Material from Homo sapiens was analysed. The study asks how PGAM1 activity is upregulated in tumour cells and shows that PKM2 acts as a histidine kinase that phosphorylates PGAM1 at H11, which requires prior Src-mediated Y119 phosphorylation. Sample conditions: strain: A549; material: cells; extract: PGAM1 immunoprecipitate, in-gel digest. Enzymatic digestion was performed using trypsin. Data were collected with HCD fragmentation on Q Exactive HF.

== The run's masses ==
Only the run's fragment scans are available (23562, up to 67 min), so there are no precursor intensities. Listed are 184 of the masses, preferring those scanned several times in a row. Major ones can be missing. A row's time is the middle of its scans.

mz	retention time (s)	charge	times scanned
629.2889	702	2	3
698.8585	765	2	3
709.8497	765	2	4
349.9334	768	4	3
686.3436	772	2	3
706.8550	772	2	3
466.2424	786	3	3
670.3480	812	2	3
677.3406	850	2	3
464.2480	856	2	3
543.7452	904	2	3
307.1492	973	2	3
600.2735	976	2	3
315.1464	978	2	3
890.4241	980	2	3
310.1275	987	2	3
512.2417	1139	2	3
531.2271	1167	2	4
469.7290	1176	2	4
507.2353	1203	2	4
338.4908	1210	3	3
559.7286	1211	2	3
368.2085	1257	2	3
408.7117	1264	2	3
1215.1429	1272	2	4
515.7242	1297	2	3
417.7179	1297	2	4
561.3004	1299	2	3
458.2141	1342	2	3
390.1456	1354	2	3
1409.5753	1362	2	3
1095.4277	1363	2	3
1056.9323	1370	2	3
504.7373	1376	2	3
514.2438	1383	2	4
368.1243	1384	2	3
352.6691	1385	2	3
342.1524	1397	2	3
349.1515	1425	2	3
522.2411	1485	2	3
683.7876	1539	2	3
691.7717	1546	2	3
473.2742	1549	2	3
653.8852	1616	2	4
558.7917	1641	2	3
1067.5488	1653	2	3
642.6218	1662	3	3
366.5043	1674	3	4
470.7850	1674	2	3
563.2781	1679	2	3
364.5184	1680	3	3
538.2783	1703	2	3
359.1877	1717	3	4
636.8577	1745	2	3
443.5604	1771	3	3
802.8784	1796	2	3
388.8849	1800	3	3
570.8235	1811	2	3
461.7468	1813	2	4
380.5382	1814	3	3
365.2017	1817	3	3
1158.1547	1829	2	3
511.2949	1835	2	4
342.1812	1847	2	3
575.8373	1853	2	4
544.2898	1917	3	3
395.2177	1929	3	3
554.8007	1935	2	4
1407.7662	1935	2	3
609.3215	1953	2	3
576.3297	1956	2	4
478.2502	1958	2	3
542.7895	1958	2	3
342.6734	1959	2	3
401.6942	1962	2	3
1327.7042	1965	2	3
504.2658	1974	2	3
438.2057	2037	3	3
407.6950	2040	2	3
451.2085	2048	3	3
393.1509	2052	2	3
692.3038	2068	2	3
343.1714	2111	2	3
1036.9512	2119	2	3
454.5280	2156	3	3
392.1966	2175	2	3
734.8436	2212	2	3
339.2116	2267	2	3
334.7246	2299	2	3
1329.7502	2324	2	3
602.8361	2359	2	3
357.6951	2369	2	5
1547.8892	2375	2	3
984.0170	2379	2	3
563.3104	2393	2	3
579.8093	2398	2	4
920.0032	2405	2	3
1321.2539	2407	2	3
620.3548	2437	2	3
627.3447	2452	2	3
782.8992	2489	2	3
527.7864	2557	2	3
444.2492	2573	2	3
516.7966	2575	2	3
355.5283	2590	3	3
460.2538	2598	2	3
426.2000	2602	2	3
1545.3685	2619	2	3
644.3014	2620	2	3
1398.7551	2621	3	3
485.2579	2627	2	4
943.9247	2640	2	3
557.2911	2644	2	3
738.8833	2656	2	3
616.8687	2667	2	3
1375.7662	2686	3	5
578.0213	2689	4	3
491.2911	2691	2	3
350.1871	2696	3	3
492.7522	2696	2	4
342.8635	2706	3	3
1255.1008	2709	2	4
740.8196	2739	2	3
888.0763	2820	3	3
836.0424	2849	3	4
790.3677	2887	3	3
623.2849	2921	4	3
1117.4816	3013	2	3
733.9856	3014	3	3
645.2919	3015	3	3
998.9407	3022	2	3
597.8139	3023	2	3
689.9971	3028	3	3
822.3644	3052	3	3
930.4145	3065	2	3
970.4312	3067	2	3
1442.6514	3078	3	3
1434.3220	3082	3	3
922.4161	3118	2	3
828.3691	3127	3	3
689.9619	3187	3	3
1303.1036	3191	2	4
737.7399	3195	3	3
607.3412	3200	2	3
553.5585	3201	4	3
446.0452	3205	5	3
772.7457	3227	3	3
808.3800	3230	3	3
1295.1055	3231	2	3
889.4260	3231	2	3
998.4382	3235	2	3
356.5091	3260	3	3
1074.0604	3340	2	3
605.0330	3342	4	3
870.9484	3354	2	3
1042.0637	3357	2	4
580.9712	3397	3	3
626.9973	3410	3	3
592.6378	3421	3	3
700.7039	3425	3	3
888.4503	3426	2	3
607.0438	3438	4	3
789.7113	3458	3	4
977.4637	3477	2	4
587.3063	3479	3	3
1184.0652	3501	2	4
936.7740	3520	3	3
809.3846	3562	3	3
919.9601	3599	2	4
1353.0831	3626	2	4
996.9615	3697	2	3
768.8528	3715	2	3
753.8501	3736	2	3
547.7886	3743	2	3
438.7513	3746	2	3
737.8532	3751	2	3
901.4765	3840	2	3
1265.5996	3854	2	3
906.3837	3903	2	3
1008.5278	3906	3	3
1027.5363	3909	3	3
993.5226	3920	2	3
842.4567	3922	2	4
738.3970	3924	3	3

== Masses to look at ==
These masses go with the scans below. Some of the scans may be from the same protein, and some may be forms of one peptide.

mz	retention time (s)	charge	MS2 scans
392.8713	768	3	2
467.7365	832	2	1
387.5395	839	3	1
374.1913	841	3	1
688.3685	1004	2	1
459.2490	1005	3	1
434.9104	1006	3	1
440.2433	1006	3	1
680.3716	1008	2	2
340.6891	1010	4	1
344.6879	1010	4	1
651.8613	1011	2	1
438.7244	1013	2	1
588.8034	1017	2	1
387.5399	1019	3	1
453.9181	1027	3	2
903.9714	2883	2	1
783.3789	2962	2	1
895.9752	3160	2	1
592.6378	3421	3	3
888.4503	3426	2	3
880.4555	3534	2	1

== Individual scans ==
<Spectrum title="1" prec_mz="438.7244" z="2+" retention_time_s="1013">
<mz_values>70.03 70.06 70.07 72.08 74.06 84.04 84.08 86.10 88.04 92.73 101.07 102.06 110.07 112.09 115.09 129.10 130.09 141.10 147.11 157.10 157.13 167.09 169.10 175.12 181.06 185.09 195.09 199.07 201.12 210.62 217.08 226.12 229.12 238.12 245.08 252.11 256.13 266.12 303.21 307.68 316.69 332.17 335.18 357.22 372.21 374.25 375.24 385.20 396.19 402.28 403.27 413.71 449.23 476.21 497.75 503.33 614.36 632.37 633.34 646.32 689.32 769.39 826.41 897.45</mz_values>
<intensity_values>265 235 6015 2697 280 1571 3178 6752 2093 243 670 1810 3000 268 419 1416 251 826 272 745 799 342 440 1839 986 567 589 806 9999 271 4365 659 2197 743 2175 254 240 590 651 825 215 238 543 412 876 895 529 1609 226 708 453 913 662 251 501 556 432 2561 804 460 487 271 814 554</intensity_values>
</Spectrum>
Peak annotations:
V immonium 72.08
T immonium 74.06
E-H2O immonium 84.04
K-NH3 immonium 84.08
a1+ 88.04
E immonium 102.06
R-NH3 immonium 112.09
y1-H2O+ 129.10
y1-NH3+ 130.09
y1+ 147.11
a2+ 217.08
b2+ 245.08
y2+ 303.21
y5-H2O++ 307.68
y5++ 316.69
int. TVR 357.22
y6-H2O++ 372.21
y3+ 402.28
y4+ 503.33
y5-H2O+ 614.36
y5+ 632.37
Possible peptides:
1) DEETVRK, 98%

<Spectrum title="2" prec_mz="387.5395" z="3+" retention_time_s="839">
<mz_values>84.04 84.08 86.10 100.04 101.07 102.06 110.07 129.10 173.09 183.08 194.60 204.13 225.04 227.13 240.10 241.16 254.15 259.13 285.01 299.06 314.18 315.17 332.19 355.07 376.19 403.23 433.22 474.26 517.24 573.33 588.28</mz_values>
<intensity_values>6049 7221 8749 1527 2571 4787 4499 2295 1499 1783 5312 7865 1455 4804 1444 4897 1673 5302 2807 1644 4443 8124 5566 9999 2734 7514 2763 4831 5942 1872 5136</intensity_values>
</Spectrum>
Peak annotations:
E-H2O immonium 84.04
K-NH3 immonium 84.08
Q immonium 101.07
E immonium 102.06
y1-H2O+ 129.10
b3++ 194.60
y2+ 204.13
b4++ 259.13
y7-NH3++ 314.18
y3-NH3+ 315.17
y3+ 332.19
y4+ 403.23
y5+ 474.26
b4+ 517.24
y6+ 573.33
b5+ 588.28
Possible peptides:
1) (+57.02)-KAMEAVAAQGK, 45%
2) K(+57.02)AMEAVAAQGK, 20%
3) KAM(+57.02)EAVAAQGK, 5%
Localization is not certain.

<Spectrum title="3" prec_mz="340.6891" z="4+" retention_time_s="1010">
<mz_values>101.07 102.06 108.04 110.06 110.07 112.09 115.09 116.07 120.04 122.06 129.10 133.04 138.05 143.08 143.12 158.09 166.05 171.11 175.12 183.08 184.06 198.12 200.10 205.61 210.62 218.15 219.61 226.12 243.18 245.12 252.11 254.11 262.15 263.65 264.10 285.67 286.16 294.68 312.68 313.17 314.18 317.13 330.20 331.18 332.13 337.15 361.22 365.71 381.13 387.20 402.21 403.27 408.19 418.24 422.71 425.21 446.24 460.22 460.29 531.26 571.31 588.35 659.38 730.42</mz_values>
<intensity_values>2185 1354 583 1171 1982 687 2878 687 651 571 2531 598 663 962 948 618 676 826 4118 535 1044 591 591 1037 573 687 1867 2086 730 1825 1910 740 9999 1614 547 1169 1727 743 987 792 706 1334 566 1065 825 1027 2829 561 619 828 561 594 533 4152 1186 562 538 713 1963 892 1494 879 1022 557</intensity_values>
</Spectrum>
Peak annotations:
Q immonium 101.07
E immonium 102.06
y1-H2O+ 129.10
y2+ 218.15
y5-NH3++ 286.16
y5++ 294.68
b3-H2O+ 313.17
y6++ 330.20
b3+ 331.18
y7++ 365.71
y3+ 403.27
b4+ 460.22
y4+ 460.29
b5+ 531.26
y5-NH3+ 571.31
y5+ 588.35
y6+ 659.38
y7+ 730.42
Possible peptides:
1) KAMEAVAAQGK(+57.02)AK, 90%

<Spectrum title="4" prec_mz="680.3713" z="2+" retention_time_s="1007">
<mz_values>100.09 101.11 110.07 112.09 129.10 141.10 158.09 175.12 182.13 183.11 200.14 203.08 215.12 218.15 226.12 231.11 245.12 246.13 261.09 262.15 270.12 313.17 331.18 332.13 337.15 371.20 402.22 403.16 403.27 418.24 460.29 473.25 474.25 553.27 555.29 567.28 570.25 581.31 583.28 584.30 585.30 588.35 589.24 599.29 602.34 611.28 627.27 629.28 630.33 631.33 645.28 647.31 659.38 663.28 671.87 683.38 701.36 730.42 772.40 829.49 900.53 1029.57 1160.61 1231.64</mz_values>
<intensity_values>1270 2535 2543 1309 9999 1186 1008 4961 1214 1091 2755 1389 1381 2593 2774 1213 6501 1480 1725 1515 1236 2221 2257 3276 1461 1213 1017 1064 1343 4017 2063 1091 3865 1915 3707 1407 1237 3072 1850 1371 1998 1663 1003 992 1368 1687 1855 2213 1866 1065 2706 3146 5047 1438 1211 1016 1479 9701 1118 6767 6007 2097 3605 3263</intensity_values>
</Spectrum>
Same neutral mass as scan 3, in a different charge state and at about the same time. Recurring here: scan 3's b3+, y2+, y3+, y4+, y5+, y6+ and y7+.
Peak annotations:
a1+ 101.11
y1-H2O+ 129.10
b2-H2O+ 182.13
b2-NH3+ 183.11
b2+ 200.14
y2+ 218.15
b3-H2O+ 313.17
b3+ 331.18
int. AME 332.13
int. QGK(+57.02) 371.20
int. AMEA 403.16
y3+ 403.27
y4+ 460.29
y5+ 588.35
a6+ 602.34
b6+ 630.33
y6+ 659.38
b7+ 701.36
y7+ 730.42
b8+ 772.40
y8+ 829.49
y9+ 900.53
y10+ 1029.57
y11+ 1160.61
y12+ 1231.64
Possible peptides:
1) KAMEAVAAQGK(+57.02)AK, 90%

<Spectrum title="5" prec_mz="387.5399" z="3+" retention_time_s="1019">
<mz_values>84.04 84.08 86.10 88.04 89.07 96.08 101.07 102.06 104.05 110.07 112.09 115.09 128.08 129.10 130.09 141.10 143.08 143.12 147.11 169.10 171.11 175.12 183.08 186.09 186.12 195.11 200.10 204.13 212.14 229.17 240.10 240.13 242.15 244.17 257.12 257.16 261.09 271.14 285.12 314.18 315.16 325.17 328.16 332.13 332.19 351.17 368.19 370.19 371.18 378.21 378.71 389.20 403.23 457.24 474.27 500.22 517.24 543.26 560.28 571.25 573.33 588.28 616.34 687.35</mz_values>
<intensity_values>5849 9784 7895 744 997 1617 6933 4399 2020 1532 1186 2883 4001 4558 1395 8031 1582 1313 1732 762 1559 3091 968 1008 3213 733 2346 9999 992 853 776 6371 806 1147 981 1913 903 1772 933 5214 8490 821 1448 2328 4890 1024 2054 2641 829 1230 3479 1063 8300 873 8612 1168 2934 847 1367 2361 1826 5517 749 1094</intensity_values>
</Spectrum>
Peak annotations:
E-H2O immonium 84.04
K-NH3 immonium 84.08
Q immonium 101.07
E immonium 102.06
M immonium 104.05
int. AA-CO 115.09
y1-H2O+ 129.10
y1-NH3+ 130.09
int. AA 143.08
int. AV-CO 143.12
y1+ 147.11
int. AV 171.11
int. QG 186.09
b1+ 186.12
int. AQ 200.10
y2+ 204.13
a2+ 229.17
b2-NH3+ 240.13
int. AVA 242.15
int. AQG 257.12
b2+ 257.16
int. ME 261.09
int. AAQ 271.14
y3-H2O+ 314.18
y3-NH3+ 315.16
int. AAQG 328.16
int. AME 332.13
y3+ 332.19
b3-H2O+ 370.19
b3-NH3+ 371.18
y4+ 403.23
y5-NH3+ 457.24
y5+ 474.27
b4-NH3+ 500.22
b4+ 517.24
a5+ 560.28
b5-NH3+ 571.25
y6+ 573.33
b5+ 588.28
b6+ 687.35
Possible peptides:
1) (+57.02)-KAMEAVAAQGK, 65%
2) K(+57.02)AMEAVAAQGK, 25%
Localization is not certain.

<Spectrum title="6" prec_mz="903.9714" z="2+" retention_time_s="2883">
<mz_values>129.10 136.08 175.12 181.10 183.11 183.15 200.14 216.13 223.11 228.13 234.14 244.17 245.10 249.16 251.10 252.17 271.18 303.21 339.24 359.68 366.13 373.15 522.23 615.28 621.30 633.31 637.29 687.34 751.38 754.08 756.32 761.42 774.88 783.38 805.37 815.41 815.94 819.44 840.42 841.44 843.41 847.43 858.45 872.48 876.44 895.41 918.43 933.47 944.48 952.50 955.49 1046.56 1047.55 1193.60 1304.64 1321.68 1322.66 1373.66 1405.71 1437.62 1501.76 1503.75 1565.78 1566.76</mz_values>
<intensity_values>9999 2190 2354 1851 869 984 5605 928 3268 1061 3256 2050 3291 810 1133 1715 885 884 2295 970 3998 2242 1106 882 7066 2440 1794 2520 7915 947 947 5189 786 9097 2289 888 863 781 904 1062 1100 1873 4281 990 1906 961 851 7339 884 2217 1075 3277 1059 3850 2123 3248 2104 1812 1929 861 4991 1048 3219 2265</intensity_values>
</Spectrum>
Peak annotations:
y1-H2O+ 129.10
y2+ 303.21
b3+ 339.24
int. PM(+15.99)Q 373.15
y6+ 761.42
y13-NH3++ 774.88
y13++ 783.38
y14++ 847.43
y7-H2O+ 858.45
y7+ 876.44
y8+ 933.47
y9+ 1046.56
y10+ 1193.60
b11+ 1304.64
y11+ 1321.68
y13-CH4SO+ 1501.76
y13+ 1565.78
Possible peptides:
1) IKPM(+15.99)QFLGDEETVRK, 98%

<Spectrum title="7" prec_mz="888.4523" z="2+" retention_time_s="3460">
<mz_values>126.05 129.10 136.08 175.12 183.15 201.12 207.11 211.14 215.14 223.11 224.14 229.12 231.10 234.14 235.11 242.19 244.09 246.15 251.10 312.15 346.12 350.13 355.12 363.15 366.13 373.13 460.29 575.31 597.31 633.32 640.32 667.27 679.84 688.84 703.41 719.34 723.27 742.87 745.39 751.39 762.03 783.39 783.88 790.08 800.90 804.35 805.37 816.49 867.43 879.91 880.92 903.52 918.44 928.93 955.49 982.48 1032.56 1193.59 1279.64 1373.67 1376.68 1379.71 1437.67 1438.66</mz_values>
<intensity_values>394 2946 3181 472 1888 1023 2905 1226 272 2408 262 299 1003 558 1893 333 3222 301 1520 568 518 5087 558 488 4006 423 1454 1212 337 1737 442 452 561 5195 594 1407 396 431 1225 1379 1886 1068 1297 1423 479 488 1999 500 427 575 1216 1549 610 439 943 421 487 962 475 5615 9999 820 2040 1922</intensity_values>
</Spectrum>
Peak annotations:
y1+ 175.12
a2+ 183.15
b2+ 211.14
y5+ 633.32
y12++ 719.34
b13-H2O++ 742.87
y13-CH4SO++ 751.39
y13++ 783.39
y13++ isotope 783.88
y7+ 805.37
y8+ 918.44
y10+ 1193.59
y12-CH4SO+ 1373.67
y12+ 1437.67
Possible peptides:
1) PIKPM(+15.99)QFLGDEETVR, 98%

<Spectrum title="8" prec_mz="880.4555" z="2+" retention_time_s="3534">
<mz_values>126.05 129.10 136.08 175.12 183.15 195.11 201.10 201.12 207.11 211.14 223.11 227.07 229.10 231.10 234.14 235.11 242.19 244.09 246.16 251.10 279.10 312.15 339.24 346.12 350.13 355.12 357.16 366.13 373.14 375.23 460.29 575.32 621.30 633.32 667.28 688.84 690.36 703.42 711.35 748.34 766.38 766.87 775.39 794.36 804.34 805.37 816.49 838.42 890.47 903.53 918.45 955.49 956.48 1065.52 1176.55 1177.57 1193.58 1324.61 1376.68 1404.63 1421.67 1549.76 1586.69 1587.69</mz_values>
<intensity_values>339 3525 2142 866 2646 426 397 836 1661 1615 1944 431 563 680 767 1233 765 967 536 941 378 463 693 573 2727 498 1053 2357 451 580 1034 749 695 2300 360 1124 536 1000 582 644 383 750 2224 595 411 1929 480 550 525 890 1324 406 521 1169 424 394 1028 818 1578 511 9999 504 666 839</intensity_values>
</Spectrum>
Compared with scan 7, the neutral mass is about 15.99 Da lighter. Shared peaks include that scan's b2+, y1+, y5+, y7+, y8+ and y10+. Shifted by that mass, divided by the ion's charge: that scan's y12+ to 1421.67, y12++ to 711.35, y13++ to 775.39.
Peak annotations:
y1+ 175.12
a2+ 183.15
int. PM-CO 201.10
int. TV 201.12
b2+ 211.14
int. PM 229.10
int. ET 231.10
int. IK 242.19
b3+ 339.24
int. PMQ 357.16
y3+ 375.23
y5+ 633.32
y12++ 711.35
y6+ 748.34
y13-H2O++ 766.38
y13-NH3++ 766.87
y13++ 775.39
y7+ 805.37
y8+ 918.45
y9+ 1065.52
y10-NH3+ 1176.55
y10+ 1193.58
y11+ 1324.61
y12+ 1421.67
y13+ 1549.76
Possible peptides:
1) PIKPMQFLGDEETVR, 99%

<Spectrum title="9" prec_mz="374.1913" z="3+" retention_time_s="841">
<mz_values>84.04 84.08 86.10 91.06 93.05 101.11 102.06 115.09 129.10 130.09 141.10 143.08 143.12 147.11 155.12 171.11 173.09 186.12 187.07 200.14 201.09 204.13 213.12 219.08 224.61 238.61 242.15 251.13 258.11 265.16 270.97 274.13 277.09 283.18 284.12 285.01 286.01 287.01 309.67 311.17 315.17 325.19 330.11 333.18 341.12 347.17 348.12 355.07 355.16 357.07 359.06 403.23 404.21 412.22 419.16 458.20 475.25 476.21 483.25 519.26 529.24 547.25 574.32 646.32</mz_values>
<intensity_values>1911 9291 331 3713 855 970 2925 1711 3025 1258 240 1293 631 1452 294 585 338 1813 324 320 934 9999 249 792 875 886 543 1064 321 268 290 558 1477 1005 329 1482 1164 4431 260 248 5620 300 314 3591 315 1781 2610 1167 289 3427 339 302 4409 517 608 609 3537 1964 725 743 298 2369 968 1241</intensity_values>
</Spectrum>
Peak annotations:
E-H2O immonium 84.04
K-NH3 immonium 84.08
a1+ 101.11
E immonium 102.06
y1-H2O+ 129.10
y1-NH3+ 130.09
y1+ 147.11
y2-H2O+ 186.12
b2+ 200.14
y2+ 204.13
b4++ 238.61
int. AVA 242.15
int. AQ(+0.98)G 258.11
b5++ 274.13
b3-CH4SO+ 283.18
y3-H2O+ 315.17
int. AM(+15.99)E-H2O 330.11
y3+ 333.18
b3+ 347.17
int. AM(+15.99)E 348.12
y4+ 404.21
b4-CH4SO+ 412.22
int. AM(+15.99)EA 419.16
b4-H2O+ 458.20
y5+ 475.25
b5-CH4SO+ 483.25
a5+ 519.26
b5-H2O+ 529.24
b5+ 547.25
y6+ 574.32
b6+ 646.32
Possible peptides:
1) KAM(+15.99)EAVAAQ(+0.98)GK, 99%

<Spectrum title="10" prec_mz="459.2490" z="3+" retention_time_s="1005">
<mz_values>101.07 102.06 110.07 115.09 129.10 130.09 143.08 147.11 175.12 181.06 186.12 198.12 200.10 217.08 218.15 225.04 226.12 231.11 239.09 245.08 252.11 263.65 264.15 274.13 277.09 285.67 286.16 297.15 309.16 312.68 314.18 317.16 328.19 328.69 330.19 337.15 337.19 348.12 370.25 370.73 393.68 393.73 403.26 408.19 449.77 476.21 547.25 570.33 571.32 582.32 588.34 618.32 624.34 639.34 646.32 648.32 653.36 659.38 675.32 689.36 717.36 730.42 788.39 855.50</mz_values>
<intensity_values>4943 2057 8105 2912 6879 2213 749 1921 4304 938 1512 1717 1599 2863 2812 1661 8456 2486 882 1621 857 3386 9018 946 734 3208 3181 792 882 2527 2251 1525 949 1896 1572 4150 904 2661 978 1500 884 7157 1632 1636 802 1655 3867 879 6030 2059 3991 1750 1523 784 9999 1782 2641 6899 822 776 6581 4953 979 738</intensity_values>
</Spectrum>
Compared with scan 4, the neutral mass is about 16.00 Da heavier. The peaks in common include scan 4's y2+, y3+, y5+, y6+ and y7+. Shifted by that mass: that scan's b6+ to 646.32, b7+ to 717.36, b8+ to 788.39.
Peak annotations:
Q immonium 101.07
E immonium 102.06
y1-H2O+ 129.10
y1-NH3+ 130.09
y1+ 147.11
y2+ 218.15
b5++ 274.13
y5-NH3++ 286.16
int. GK(+57.02)A 314.18
y6++ 330.19
int. AM(+15.99)E 348.12
y3+ 403.26
b4+ 476.21
b5+ 547.25
y5-NH3+ 571.32
b6-CH4SO+ 582.32
y5+ 588.34
b6+ 646.32
b7-CH4SO+ 653.36
y6+ 659.38
a7+ 689.36
b7+ 717.36
y7+ 730.42
b8+ 788.39
Possible peptides:
1) KAM(+15.99)EAVAAQGK(+57.02)AK, 70%

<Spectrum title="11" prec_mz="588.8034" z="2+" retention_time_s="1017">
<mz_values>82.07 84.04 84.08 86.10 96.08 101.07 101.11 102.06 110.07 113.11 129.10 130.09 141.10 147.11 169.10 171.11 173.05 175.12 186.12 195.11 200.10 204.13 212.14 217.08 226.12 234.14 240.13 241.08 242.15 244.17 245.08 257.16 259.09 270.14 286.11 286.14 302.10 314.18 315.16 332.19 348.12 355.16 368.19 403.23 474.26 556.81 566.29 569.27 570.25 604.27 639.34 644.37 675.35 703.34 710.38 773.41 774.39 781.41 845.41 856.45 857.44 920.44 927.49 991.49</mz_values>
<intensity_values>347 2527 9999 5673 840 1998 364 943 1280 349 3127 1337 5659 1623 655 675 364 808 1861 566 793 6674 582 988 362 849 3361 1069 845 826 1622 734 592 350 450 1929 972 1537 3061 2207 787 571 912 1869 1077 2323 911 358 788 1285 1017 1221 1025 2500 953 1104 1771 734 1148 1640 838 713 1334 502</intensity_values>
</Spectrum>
Peak annotations:
E-H2O immonium 84.04
K-NH3 immonium 84.08
Q immonium 101.07
K immonium 101.11
E immonium 102.06
y1-H2O+ 129.10
y1-NH3+ 130.09
y1+ 147.11
y2-H2O+ 186.12
y2+ 204.13
b2-NH3+ 240.13
int. AVA 242.15
b2+ 257.16
y7-NH3++ 314.18
y3-NH3+ 315.16
y3+ 332.19
int. AM(+15.99)E 348.12
y4+ 403.23
y5+ 474.26
precursor-CH4SO++ 556.81
b5+ 604.27
b6-CH4SO+ 639.34
y7+ 644.37
a6+ 675.35
b6+ 703.34
b7-CH4SO+ 710.38
y8+ 773.41
b7+ 774.39
b8+ 845.41
y9-CH4SO+ 856.45
y9+ 920.44
y10-CH4SO+ 927.49
y10+ 991.49
Possible peptides:
1) K(+57.02)AM(+15.99)EAVAAQGK, 55%
2) (+57.02)-KAM(+15.99)EAVAAQGK, 35%
Localization is not certain.

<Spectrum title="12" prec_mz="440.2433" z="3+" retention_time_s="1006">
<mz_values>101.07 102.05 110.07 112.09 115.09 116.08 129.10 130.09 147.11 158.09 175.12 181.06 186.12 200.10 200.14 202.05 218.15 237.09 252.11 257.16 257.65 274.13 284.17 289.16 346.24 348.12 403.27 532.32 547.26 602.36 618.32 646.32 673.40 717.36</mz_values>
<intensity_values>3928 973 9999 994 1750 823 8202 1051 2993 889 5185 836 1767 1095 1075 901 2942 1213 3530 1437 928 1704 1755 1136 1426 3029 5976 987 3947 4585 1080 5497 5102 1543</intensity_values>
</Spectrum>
Against scan 9, this peptide measures about 198.16 Da heavier. Shared peaks include scan 9's b2+, b5+, b5++, b6+ and y1+. Shifted by that mass: scan 9's y4+ to 602.36 (y6+ here), y5+ to 673.40 (y7+ here).
Peak annotations:
Q immonium 101.07
E immonium 102.05
y1-H2O+ 129.10
y1-NH3+ 130.09
y1+ 147.11
int. GK 186.12
int. AQ 200.10
b2+ 200.14
y2+ 218.15
int. GKA 257.16
y5-NH3++ 257.65
b5++ 274.13
y3+ 346.24
int. AM(+15.99)E 348.12
y4+ 403.27
b5+ 547.26
y6+ 602.36
b6+ 646.32
y7+ 673.40
b7+ 717.36
Possible peptides:
1) KAM(+15.99)EAVAAQGKAK, 99%

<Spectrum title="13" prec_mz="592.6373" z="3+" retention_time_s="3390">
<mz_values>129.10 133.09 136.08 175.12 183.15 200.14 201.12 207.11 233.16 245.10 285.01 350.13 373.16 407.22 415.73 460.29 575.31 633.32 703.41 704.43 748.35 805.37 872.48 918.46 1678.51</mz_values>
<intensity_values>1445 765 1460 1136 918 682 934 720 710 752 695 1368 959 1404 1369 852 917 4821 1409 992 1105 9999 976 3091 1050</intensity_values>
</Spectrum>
Same neutral mass as scan 7, in a different charge state. The peaks in common include that scan's y1+, y5+, y7+ and y8+.
Peak annotations:
y1+ 175.12
a2+ 183.15
int. TV 201.12
int. PM(+15.99) 245.10
y5+ 633.32
y6+ 748.35
y7+ 805.37
y8+ 918.46
Possible peptides:
1) PIKPM(+15.99)QFLGDEETVR, 80%

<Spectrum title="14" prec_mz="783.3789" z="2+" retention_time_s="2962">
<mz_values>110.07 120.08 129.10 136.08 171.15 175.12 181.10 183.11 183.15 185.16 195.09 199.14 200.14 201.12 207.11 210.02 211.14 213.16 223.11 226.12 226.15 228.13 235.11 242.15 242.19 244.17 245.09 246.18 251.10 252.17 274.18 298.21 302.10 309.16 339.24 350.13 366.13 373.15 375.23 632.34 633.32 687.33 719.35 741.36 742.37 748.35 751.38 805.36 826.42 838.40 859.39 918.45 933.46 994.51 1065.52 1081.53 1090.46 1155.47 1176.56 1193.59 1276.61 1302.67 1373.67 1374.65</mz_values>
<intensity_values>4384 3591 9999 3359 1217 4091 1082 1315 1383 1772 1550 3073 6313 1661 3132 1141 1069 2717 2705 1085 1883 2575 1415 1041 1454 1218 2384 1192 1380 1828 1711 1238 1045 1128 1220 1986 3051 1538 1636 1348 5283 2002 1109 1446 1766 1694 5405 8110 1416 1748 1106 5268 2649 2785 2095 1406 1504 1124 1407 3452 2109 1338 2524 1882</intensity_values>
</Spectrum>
Compared with scan 7, this peptide measures about 210.15 Da lighter. Shared peaks include scan 7's y1+, y5+, y7+, y8+ and y10+.
Peak annotations:
F immonium 120.08
y1+ 175.12
b2+ 226.15
y2+ 274.18
int. GDE 302.10
int. PM(+15.99)Q 373.15
y3+ 375.23
y5+ 633.32
y6+ 748.35
precursor-CH4SO++ 751.38
y7+ 805.36
y8+ 918.45
b8+ 933.46
y9+ 1065.52
y10-NH3+ 1176.56
y10+ 1193.59
y11-CH4SO+ 1276.61
y12-CH4SO+ 1373.67
Possible peptides:
1) KPM(+15.99)QFLGDEETVR, 90%
2) KP(+15.99)MQFLGDEETVR, 10%
Localization is not certain.

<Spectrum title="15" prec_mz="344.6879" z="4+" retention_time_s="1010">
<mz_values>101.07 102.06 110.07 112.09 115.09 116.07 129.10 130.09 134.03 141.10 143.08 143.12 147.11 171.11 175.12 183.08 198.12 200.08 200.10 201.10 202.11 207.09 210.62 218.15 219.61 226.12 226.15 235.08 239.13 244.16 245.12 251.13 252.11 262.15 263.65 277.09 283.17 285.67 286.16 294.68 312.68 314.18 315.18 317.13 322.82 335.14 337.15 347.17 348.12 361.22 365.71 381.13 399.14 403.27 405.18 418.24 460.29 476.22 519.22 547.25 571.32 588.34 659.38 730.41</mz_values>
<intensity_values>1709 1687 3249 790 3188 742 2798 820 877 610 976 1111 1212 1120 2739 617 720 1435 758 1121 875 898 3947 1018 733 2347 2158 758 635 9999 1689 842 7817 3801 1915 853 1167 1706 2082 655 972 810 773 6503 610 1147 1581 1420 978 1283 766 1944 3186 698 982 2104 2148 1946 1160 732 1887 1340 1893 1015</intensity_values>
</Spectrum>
Compared with scan 12, this peptide measures about 57.01 Da heavier. Shared peaks include that scan's b5+, y1+ and y2+. Moved by the same mass: that scan's y3+ to 403.27, y4+ to 460.29, y6+ to 659.38, y7+ to 730.41.
Peak annotations:
Q immonium 101.07
E immonium 102.06
y1-H2O+ 129.10
y1-NH3+ 130.09
y1+ 147.11
y2+ 218.15
b3-CH4SO+ 283.17
y5-NH3++ 286.16
y5++ 294.68
b3+ 347.17
y7++ 365.71
y3+ 403.27
y4+ 460.29
b4+ 476.22
b5+ 547.25
y5-NH3+ 571.32
y5+ 588.34
y6+ 659.38
y7+ 730.41
Possible peptides:
1) KAM(+15.99)EAVAAQGK(+57.02)AK, 90%

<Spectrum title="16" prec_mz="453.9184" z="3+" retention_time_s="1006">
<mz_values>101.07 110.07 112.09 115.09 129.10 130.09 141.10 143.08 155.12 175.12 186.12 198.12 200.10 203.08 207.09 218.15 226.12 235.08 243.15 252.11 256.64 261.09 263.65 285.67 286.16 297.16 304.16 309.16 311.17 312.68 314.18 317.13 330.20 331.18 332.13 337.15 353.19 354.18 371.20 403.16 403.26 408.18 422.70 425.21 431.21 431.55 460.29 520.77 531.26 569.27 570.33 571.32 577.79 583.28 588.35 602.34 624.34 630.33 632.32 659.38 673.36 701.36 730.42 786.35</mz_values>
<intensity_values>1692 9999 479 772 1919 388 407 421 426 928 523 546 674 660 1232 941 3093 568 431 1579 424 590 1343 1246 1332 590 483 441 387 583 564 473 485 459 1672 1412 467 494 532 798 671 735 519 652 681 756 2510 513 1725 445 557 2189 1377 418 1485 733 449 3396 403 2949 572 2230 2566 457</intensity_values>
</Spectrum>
Same neutral mass as scan 4, in a different charge state and at about the same time. Shared peaks include that scan's b6+, b7+, y2+, y3+, y4+, y5+, y6+ and y7+.
Peak annotations:
Q immonium 101.07
y1-H2O+ 129.10
y1-NH3+ 130.09
y2+ 218.15
y5-NH3++ 286.16
int. GK(+57.02)A 314.18
y6++ 330.20
b3+ 331.18
int. AME 332.13
y3+ 403.26
y4+ 460.29
b5+ 531.26
y5-NH3+ 571.32
y5+ 588.35
b6+ 630.33
y6+ 659.38
b7+ 701.36
y7+ 730.42
Possible peptides:
1) KAMEAVAAQGK(+57.02)AK, 90%

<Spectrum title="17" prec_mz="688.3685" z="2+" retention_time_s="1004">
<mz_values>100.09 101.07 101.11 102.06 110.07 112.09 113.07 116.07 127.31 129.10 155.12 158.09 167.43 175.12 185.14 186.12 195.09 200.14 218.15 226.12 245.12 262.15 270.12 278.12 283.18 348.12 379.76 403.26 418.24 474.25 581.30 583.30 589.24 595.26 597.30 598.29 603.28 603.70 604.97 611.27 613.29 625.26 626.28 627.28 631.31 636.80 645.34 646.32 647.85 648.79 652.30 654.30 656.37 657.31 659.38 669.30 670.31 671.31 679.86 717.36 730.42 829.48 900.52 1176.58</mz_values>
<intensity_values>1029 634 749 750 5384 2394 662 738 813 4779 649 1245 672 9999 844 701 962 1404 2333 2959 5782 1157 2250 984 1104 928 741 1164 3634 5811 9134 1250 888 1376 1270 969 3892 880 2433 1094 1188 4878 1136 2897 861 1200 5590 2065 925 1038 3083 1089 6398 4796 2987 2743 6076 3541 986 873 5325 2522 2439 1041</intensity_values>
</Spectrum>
Same neutral mass as scan 15, at another charge and at about the same time. Recurring here: that scan's y2+, y3+, y6+ and y7+.
Peak annotations:
Q immonium 101.07
a1+ 101.11
E immonium 102.06
y1-H2O+ 129.10
b2+ 200.14
y2+ 218.15
b3-CH4SO+ 283.18
y3+ 403.26
b6+ 646.32
precursor-CH4SO++ 656.37
y6+ 659.38
precursor-NH3++ 679.86
b7+ 717.36
y7+ 730.42
y8+ 829.48
y9+ 900.52
y11+ 1176.58
Possible peptides:
1) KAM(+15.99)EAVAAQGK(+57.02)AK, 70%

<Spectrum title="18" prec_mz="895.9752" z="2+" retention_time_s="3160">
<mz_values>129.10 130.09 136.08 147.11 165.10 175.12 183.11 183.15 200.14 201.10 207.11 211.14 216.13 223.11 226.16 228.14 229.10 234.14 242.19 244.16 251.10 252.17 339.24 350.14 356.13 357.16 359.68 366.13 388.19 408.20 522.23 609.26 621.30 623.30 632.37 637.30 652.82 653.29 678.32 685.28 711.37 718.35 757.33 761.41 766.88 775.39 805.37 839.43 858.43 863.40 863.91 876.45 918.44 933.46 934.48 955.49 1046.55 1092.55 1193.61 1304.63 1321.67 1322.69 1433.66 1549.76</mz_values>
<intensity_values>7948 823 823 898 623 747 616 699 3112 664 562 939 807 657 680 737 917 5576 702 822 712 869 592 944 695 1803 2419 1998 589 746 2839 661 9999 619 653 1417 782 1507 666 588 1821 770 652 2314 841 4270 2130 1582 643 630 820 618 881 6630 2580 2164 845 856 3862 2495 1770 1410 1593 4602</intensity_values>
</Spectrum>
Against scan 6, the neutral mass is about 15.99 Da lighter. The peaks in common include scan 6's b3+, y6+, y7+, y8+, y9+, y10+ and y11+. Shifted by that mass, divided by the ion's charge: scan 6's y13+ to 1549.76, y13++ to 775.39, y14++ to 839.43.
Peak annotations:
y1-H2O+ 129.10
y1-NH3+ 130.09
y1+ 147.11
b2+ 242.19
b3+ 339.24
int. PMQ 357.16
y5+ 632.37
y11-NH3++ 652.82
y12-NH3++ 718.35
y6+ 761.41
y13-NH3++ 766.88
y13++ 775.39
y14++ 839.43
y7-H2O+ 858.43
y7+ 876.45
y8+ 933.46
y9+ 1046.55
y10+ 1193.61
y11-NH3+ 1304.63
y11+ 1321.67
y13+ 1549.76
Possible peptides:
1) IKPMQFLGDEETVRK, 99%

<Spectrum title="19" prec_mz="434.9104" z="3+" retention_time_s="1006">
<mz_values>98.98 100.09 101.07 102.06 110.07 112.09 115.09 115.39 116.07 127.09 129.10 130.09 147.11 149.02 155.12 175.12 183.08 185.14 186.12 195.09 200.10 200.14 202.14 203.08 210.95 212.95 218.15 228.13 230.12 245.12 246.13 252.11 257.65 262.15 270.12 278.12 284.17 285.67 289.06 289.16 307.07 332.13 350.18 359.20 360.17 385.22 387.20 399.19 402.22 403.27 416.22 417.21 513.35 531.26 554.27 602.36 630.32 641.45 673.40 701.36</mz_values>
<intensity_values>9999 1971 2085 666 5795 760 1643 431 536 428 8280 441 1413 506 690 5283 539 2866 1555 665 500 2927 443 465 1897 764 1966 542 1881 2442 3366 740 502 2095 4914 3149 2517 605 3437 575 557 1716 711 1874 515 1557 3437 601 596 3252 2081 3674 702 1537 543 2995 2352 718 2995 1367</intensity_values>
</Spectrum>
Relative to scan 3, the neutral mass is about 57.02 Da lighter. Recurring here: scan 3's b5+ and y2+. Shifted by that mass: that scan's y4+ to 403.27, y6+ to 602.36, y7+ to 673.40.
Peak annotations:
Q immonium 101.07
E immonium 102.06
y1-H2O+ 129.10
y1-NH3+ 130.09
y1+ 147.11
b2+ 200.14
y2+ 218.15
y5-NH3++ 257.65
y4+ 403.27
b5+ 531.26
y6+ 602.36
b6+ 630.32
y7+ 673.40
b7+ 701.36
Possible peptides:
1) KAMEAVAAQGKAK, 99%

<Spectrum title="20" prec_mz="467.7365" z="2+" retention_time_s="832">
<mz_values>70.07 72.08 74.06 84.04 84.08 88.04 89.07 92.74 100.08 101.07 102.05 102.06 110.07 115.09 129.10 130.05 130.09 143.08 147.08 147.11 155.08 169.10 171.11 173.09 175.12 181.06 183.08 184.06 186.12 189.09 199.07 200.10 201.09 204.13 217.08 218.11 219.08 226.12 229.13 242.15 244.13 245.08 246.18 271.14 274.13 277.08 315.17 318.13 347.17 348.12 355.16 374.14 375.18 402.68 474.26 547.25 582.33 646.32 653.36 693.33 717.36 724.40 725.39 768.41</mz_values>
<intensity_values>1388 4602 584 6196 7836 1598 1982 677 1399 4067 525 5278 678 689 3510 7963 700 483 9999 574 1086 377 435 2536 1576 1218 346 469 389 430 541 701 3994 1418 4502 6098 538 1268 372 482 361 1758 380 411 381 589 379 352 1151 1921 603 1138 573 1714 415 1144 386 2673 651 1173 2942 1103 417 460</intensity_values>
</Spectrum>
Relative to scan 12, the neutral mass is about 384.25 Da lighter. Recurring here: that scan's b5+, b5++, b6+ and b7+. Moved by the same mass: scan 12's y6+ to 218.11 (y2+ here).
Peak annotations:
V immonium 72.08
E-H2O immonium 84.04
K-NH3 immonium 84.08
Q immonium 101.07
E immonium 102.06
y1-NH3+ 130.05
y1+ 147.08
y2-H2O+ 200.10
y2-NH3+ 201.09
y2+ 218.11
int. AVA 242.15
y3-H2O+ 271.14
b5++ 274.13
int. AM(+15.99)E 348.12
b5+ 547.25
b6-CH4SO+ 582.33
b6+ 646.32
b7-CH4SO+ 653.36
b7+ 717.36
Possible peptides:
1) KAM(+15.99)EAVAAQ, 99%

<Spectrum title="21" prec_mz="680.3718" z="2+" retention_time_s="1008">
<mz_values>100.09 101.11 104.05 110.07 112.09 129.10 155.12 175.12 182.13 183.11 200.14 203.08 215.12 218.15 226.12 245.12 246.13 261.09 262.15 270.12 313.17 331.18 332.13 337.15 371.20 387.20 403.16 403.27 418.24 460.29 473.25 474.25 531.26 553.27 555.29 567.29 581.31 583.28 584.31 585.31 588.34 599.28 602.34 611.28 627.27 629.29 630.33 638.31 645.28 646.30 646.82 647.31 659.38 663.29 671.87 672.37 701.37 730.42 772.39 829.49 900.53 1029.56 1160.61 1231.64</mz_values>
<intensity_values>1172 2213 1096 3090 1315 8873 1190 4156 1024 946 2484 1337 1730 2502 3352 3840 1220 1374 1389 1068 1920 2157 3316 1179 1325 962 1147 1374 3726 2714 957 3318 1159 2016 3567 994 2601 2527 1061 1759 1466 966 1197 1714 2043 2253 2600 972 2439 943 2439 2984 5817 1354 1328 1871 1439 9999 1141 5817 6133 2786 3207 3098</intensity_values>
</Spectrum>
The same precursor as scan 4 and at about the same time. The peaks in common include scan 4's y5+, y6+, y7+, y8+, y9+, y10+, y11+ and y12+.
Peak annotations:
a1+ 101.11
M immonium 104.05
y1-H2O+ 129.10
b2-H2O+ 182.13
b2-NH3+ 183.11
b2+ 200.14
int. AM 203.08
y2+ 218.15
int. ME 261.09
b3-H2O+ 313.17
b3+ 331.18
int. AME 332.13
int. QGK(+57.02) 371.20
y3+ 403.27
y4+ 460.29
b5+ 531.26
y5+ 588.34
a6+ 602.34
b6+ 630.33
y6+ 659.38
precursor-NH3++ 671.87
precursor-NH3++ isotope 672.37
b7+ 701.37
y7+ 730.42
b8+ 772.39
y8+ 829.49
y9+ 900.53
y10+ 1029.56
y11+ 1160.61
y12+ 1231.64
Possible peptides:
1) KAMEAVAAQGK(+57.02)AK, 90%

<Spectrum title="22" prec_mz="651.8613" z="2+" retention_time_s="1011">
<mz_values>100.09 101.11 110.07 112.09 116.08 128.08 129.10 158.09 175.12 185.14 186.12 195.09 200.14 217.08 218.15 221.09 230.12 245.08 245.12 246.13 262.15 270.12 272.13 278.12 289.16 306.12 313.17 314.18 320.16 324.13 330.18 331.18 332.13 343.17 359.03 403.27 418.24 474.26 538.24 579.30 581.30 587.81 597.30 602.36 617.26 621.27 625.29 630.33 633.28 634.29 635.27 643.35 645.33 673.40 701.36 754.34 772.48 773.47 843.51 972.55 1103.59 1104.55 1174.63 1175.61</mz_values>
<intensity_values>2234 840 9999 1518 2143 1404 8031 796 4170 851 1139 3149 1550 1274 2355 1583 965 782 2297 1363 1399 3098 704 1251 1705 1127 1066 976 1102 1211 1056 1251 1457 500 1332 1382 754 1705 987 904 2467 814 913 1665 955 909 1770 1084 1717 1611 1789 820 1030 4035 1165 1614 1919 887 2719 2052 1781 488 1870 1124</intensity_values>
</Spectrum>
The same neutral mass as scan 19, in a different charge state and at about the same time. The peaks in common include that scan's b2+, b6+, b7+, y2+, y4+, y6+ and y7+.
Peak annotations:
a1+ 101.11
y1-H2O+ 129.10
b2+ 200.14
y2+ 218.15
b3-H2O+ 313.17
int. QGK 314.18
b3+ 331.18
int. AME 332.13
y4+ 403.27
y12-NH3++ 579.30
y12++ 587.81
y6+ 602.36
b6+ 630.33
precursor-NH3++ 643.35
y7+ 673.40
b7+ 701.36
y8+ 772.48
y9+ 843.51
y10+ 972.55
y11+ 1103.59
y12+ 1174.63
Possible peptides:
1) KAMEAVAAQGKAK, 99%

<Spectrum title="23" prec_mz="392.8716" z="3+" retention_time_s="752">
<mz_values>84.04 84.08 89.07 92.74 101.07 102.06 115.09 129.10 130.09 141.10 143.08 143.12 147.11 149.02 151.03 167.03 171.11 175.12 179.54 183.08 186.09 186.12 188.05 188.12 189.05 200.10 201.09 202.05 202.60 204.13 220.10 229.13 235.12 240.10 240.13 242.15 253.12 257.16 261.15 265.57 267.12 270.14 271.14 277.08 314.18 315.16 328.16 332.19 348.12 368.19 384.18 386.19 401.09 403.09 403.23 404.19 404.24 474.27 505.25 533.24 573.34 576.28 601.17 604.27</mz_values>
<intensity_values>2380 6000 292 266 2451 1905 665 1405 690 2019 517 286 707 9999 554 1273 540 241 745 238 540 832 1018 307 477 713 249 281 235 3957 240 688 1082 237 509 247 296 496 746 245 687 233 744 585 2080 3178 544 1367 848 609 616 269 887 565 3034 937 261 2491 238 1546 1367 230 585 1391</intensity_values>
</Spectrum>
Peak annotations:
E-H2O immonium 84.04
K-NH3 immonium 84.08
Q immonium 101.07
E immonium 102.06
y1-H2O+ 129.10
y1-NH3+ 130.09
y1+ 147.11
b1+ 186.12
b3++ 202.60
y2+ 204.13
b2-NH3+ 240.13
int. AVA 242.15
b2+ 257.16
b4++ 267.12
int. AAQ 271.14
y3-H2O+ 314.18
y3-NH3+ 315.16
int. AAQG 328.16
y3+ 332.19
int. AM(+15.99)E 348.12
b3-H2O+ 386.19
y4+ 403.23
y5+ 474.27
a4+ 505.25
b4+ 533.24
y6+ 573.34
a5+ 576.28
b5+ 604.27
Possible peptides:
1) (+57.02)-KAM(+15.99)EAVAAQGK, 70%
2) K(+57.02)AM(+15.99)EAVAAQGK, 20%
Localization is not certain.

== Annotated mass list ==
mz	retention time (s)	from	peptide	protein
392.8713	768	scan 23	(+57.02)-KAM(+15.99)EAVAAQGK (site uncertain)	PGAM1 (or a close relative)
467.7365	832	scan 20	KAM(+15.99)EAVAAQ	PGAM1 (or a close relative)
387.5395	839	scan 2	(+57.02)-KAMEAVAAQGK (only a guess)	PGAM1 (or a close relative), if the peptide is right
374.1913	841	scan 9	KAM(+15.99)EAVAAQ(+0.98)GK	PGAM1 (or a close relative)
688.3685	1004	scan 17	KAM(+15.99)EAVAAQGK(+57.02)AK (uncertain)	PGAM1 (or a close relative), if the peptide is right
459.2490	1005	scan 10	KAM(+15.99)EAVAAQGK(+57.02)AK (uncertain)	PGAM1 (or a close relative), if the peptide is right
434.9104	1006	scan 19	KAMEAVAAQGKAK	PGAM1 (or a close relative)
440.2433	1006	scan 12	KAM(+15.99)EAVAAQGKAK	PGAM1 (or a close relative)
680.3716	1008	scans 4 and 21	KAMEAVAAQGK(+57.02)AK	PGAM1 (or a close relative)
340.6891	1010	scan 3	KAMEAVAAQGK(+57.02)AK	PGAM1 (or a close relative)
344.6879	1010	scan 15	KAM(+15.99)EAVAAQGK(+57.02)AK	PGAM1 (or a close relative)
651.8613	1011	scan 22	KAMEAVAAQGKAK	PGAM1 (or a close relative)
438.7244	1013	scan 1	DEETVRK	PGAM1 (or a close relative)
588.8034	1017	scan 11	K(+57.02)AM(+15.99)EAVAAQGK (site uncertain)	PGAM1 (or a close relative)
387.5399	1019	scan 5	(+57.02)-KAMEAVAAQGK (site uncertain)	PGAM1 (or a close relative)
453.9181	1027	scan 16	KAMEAVAAQGK(+57.02)AK	PGAM1 (or a close relative)
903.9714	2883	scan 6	IKPM(+15.99)QFLGDEETVRK	PGAM1
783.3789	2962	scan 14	KPM(+15.99)QFLGDEETVR (site uncertain)	PGAM1 (or a close relative)
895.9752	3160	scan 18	IKPMQFLGDEETVRK	PGAM1
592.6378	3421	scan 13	PIKPM(+15.99)QFLGDEETVR (uncertain)	PGAM1, if the peptide is right
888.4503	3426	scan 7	PIKPM(+15.99)QFLGDEETVR	PGAM1
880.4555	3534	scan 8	PIKPMQFLGDEETVR	PGAM1

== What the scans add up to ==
- Scans 1, 3, 4, 5, 6, 7, 8, 9, 11, 12, 14, 15, 16, 18, 19, 20, 21, 22 and 23: 7 peptides of Phosphoglycerate mutase 1 (PGAM1, P18669). These scans cover residues 226-253 of its 254 residues. 5 of the peptides could also come from a close relative. Scans 2, 10, 13 and 17 may belong here too.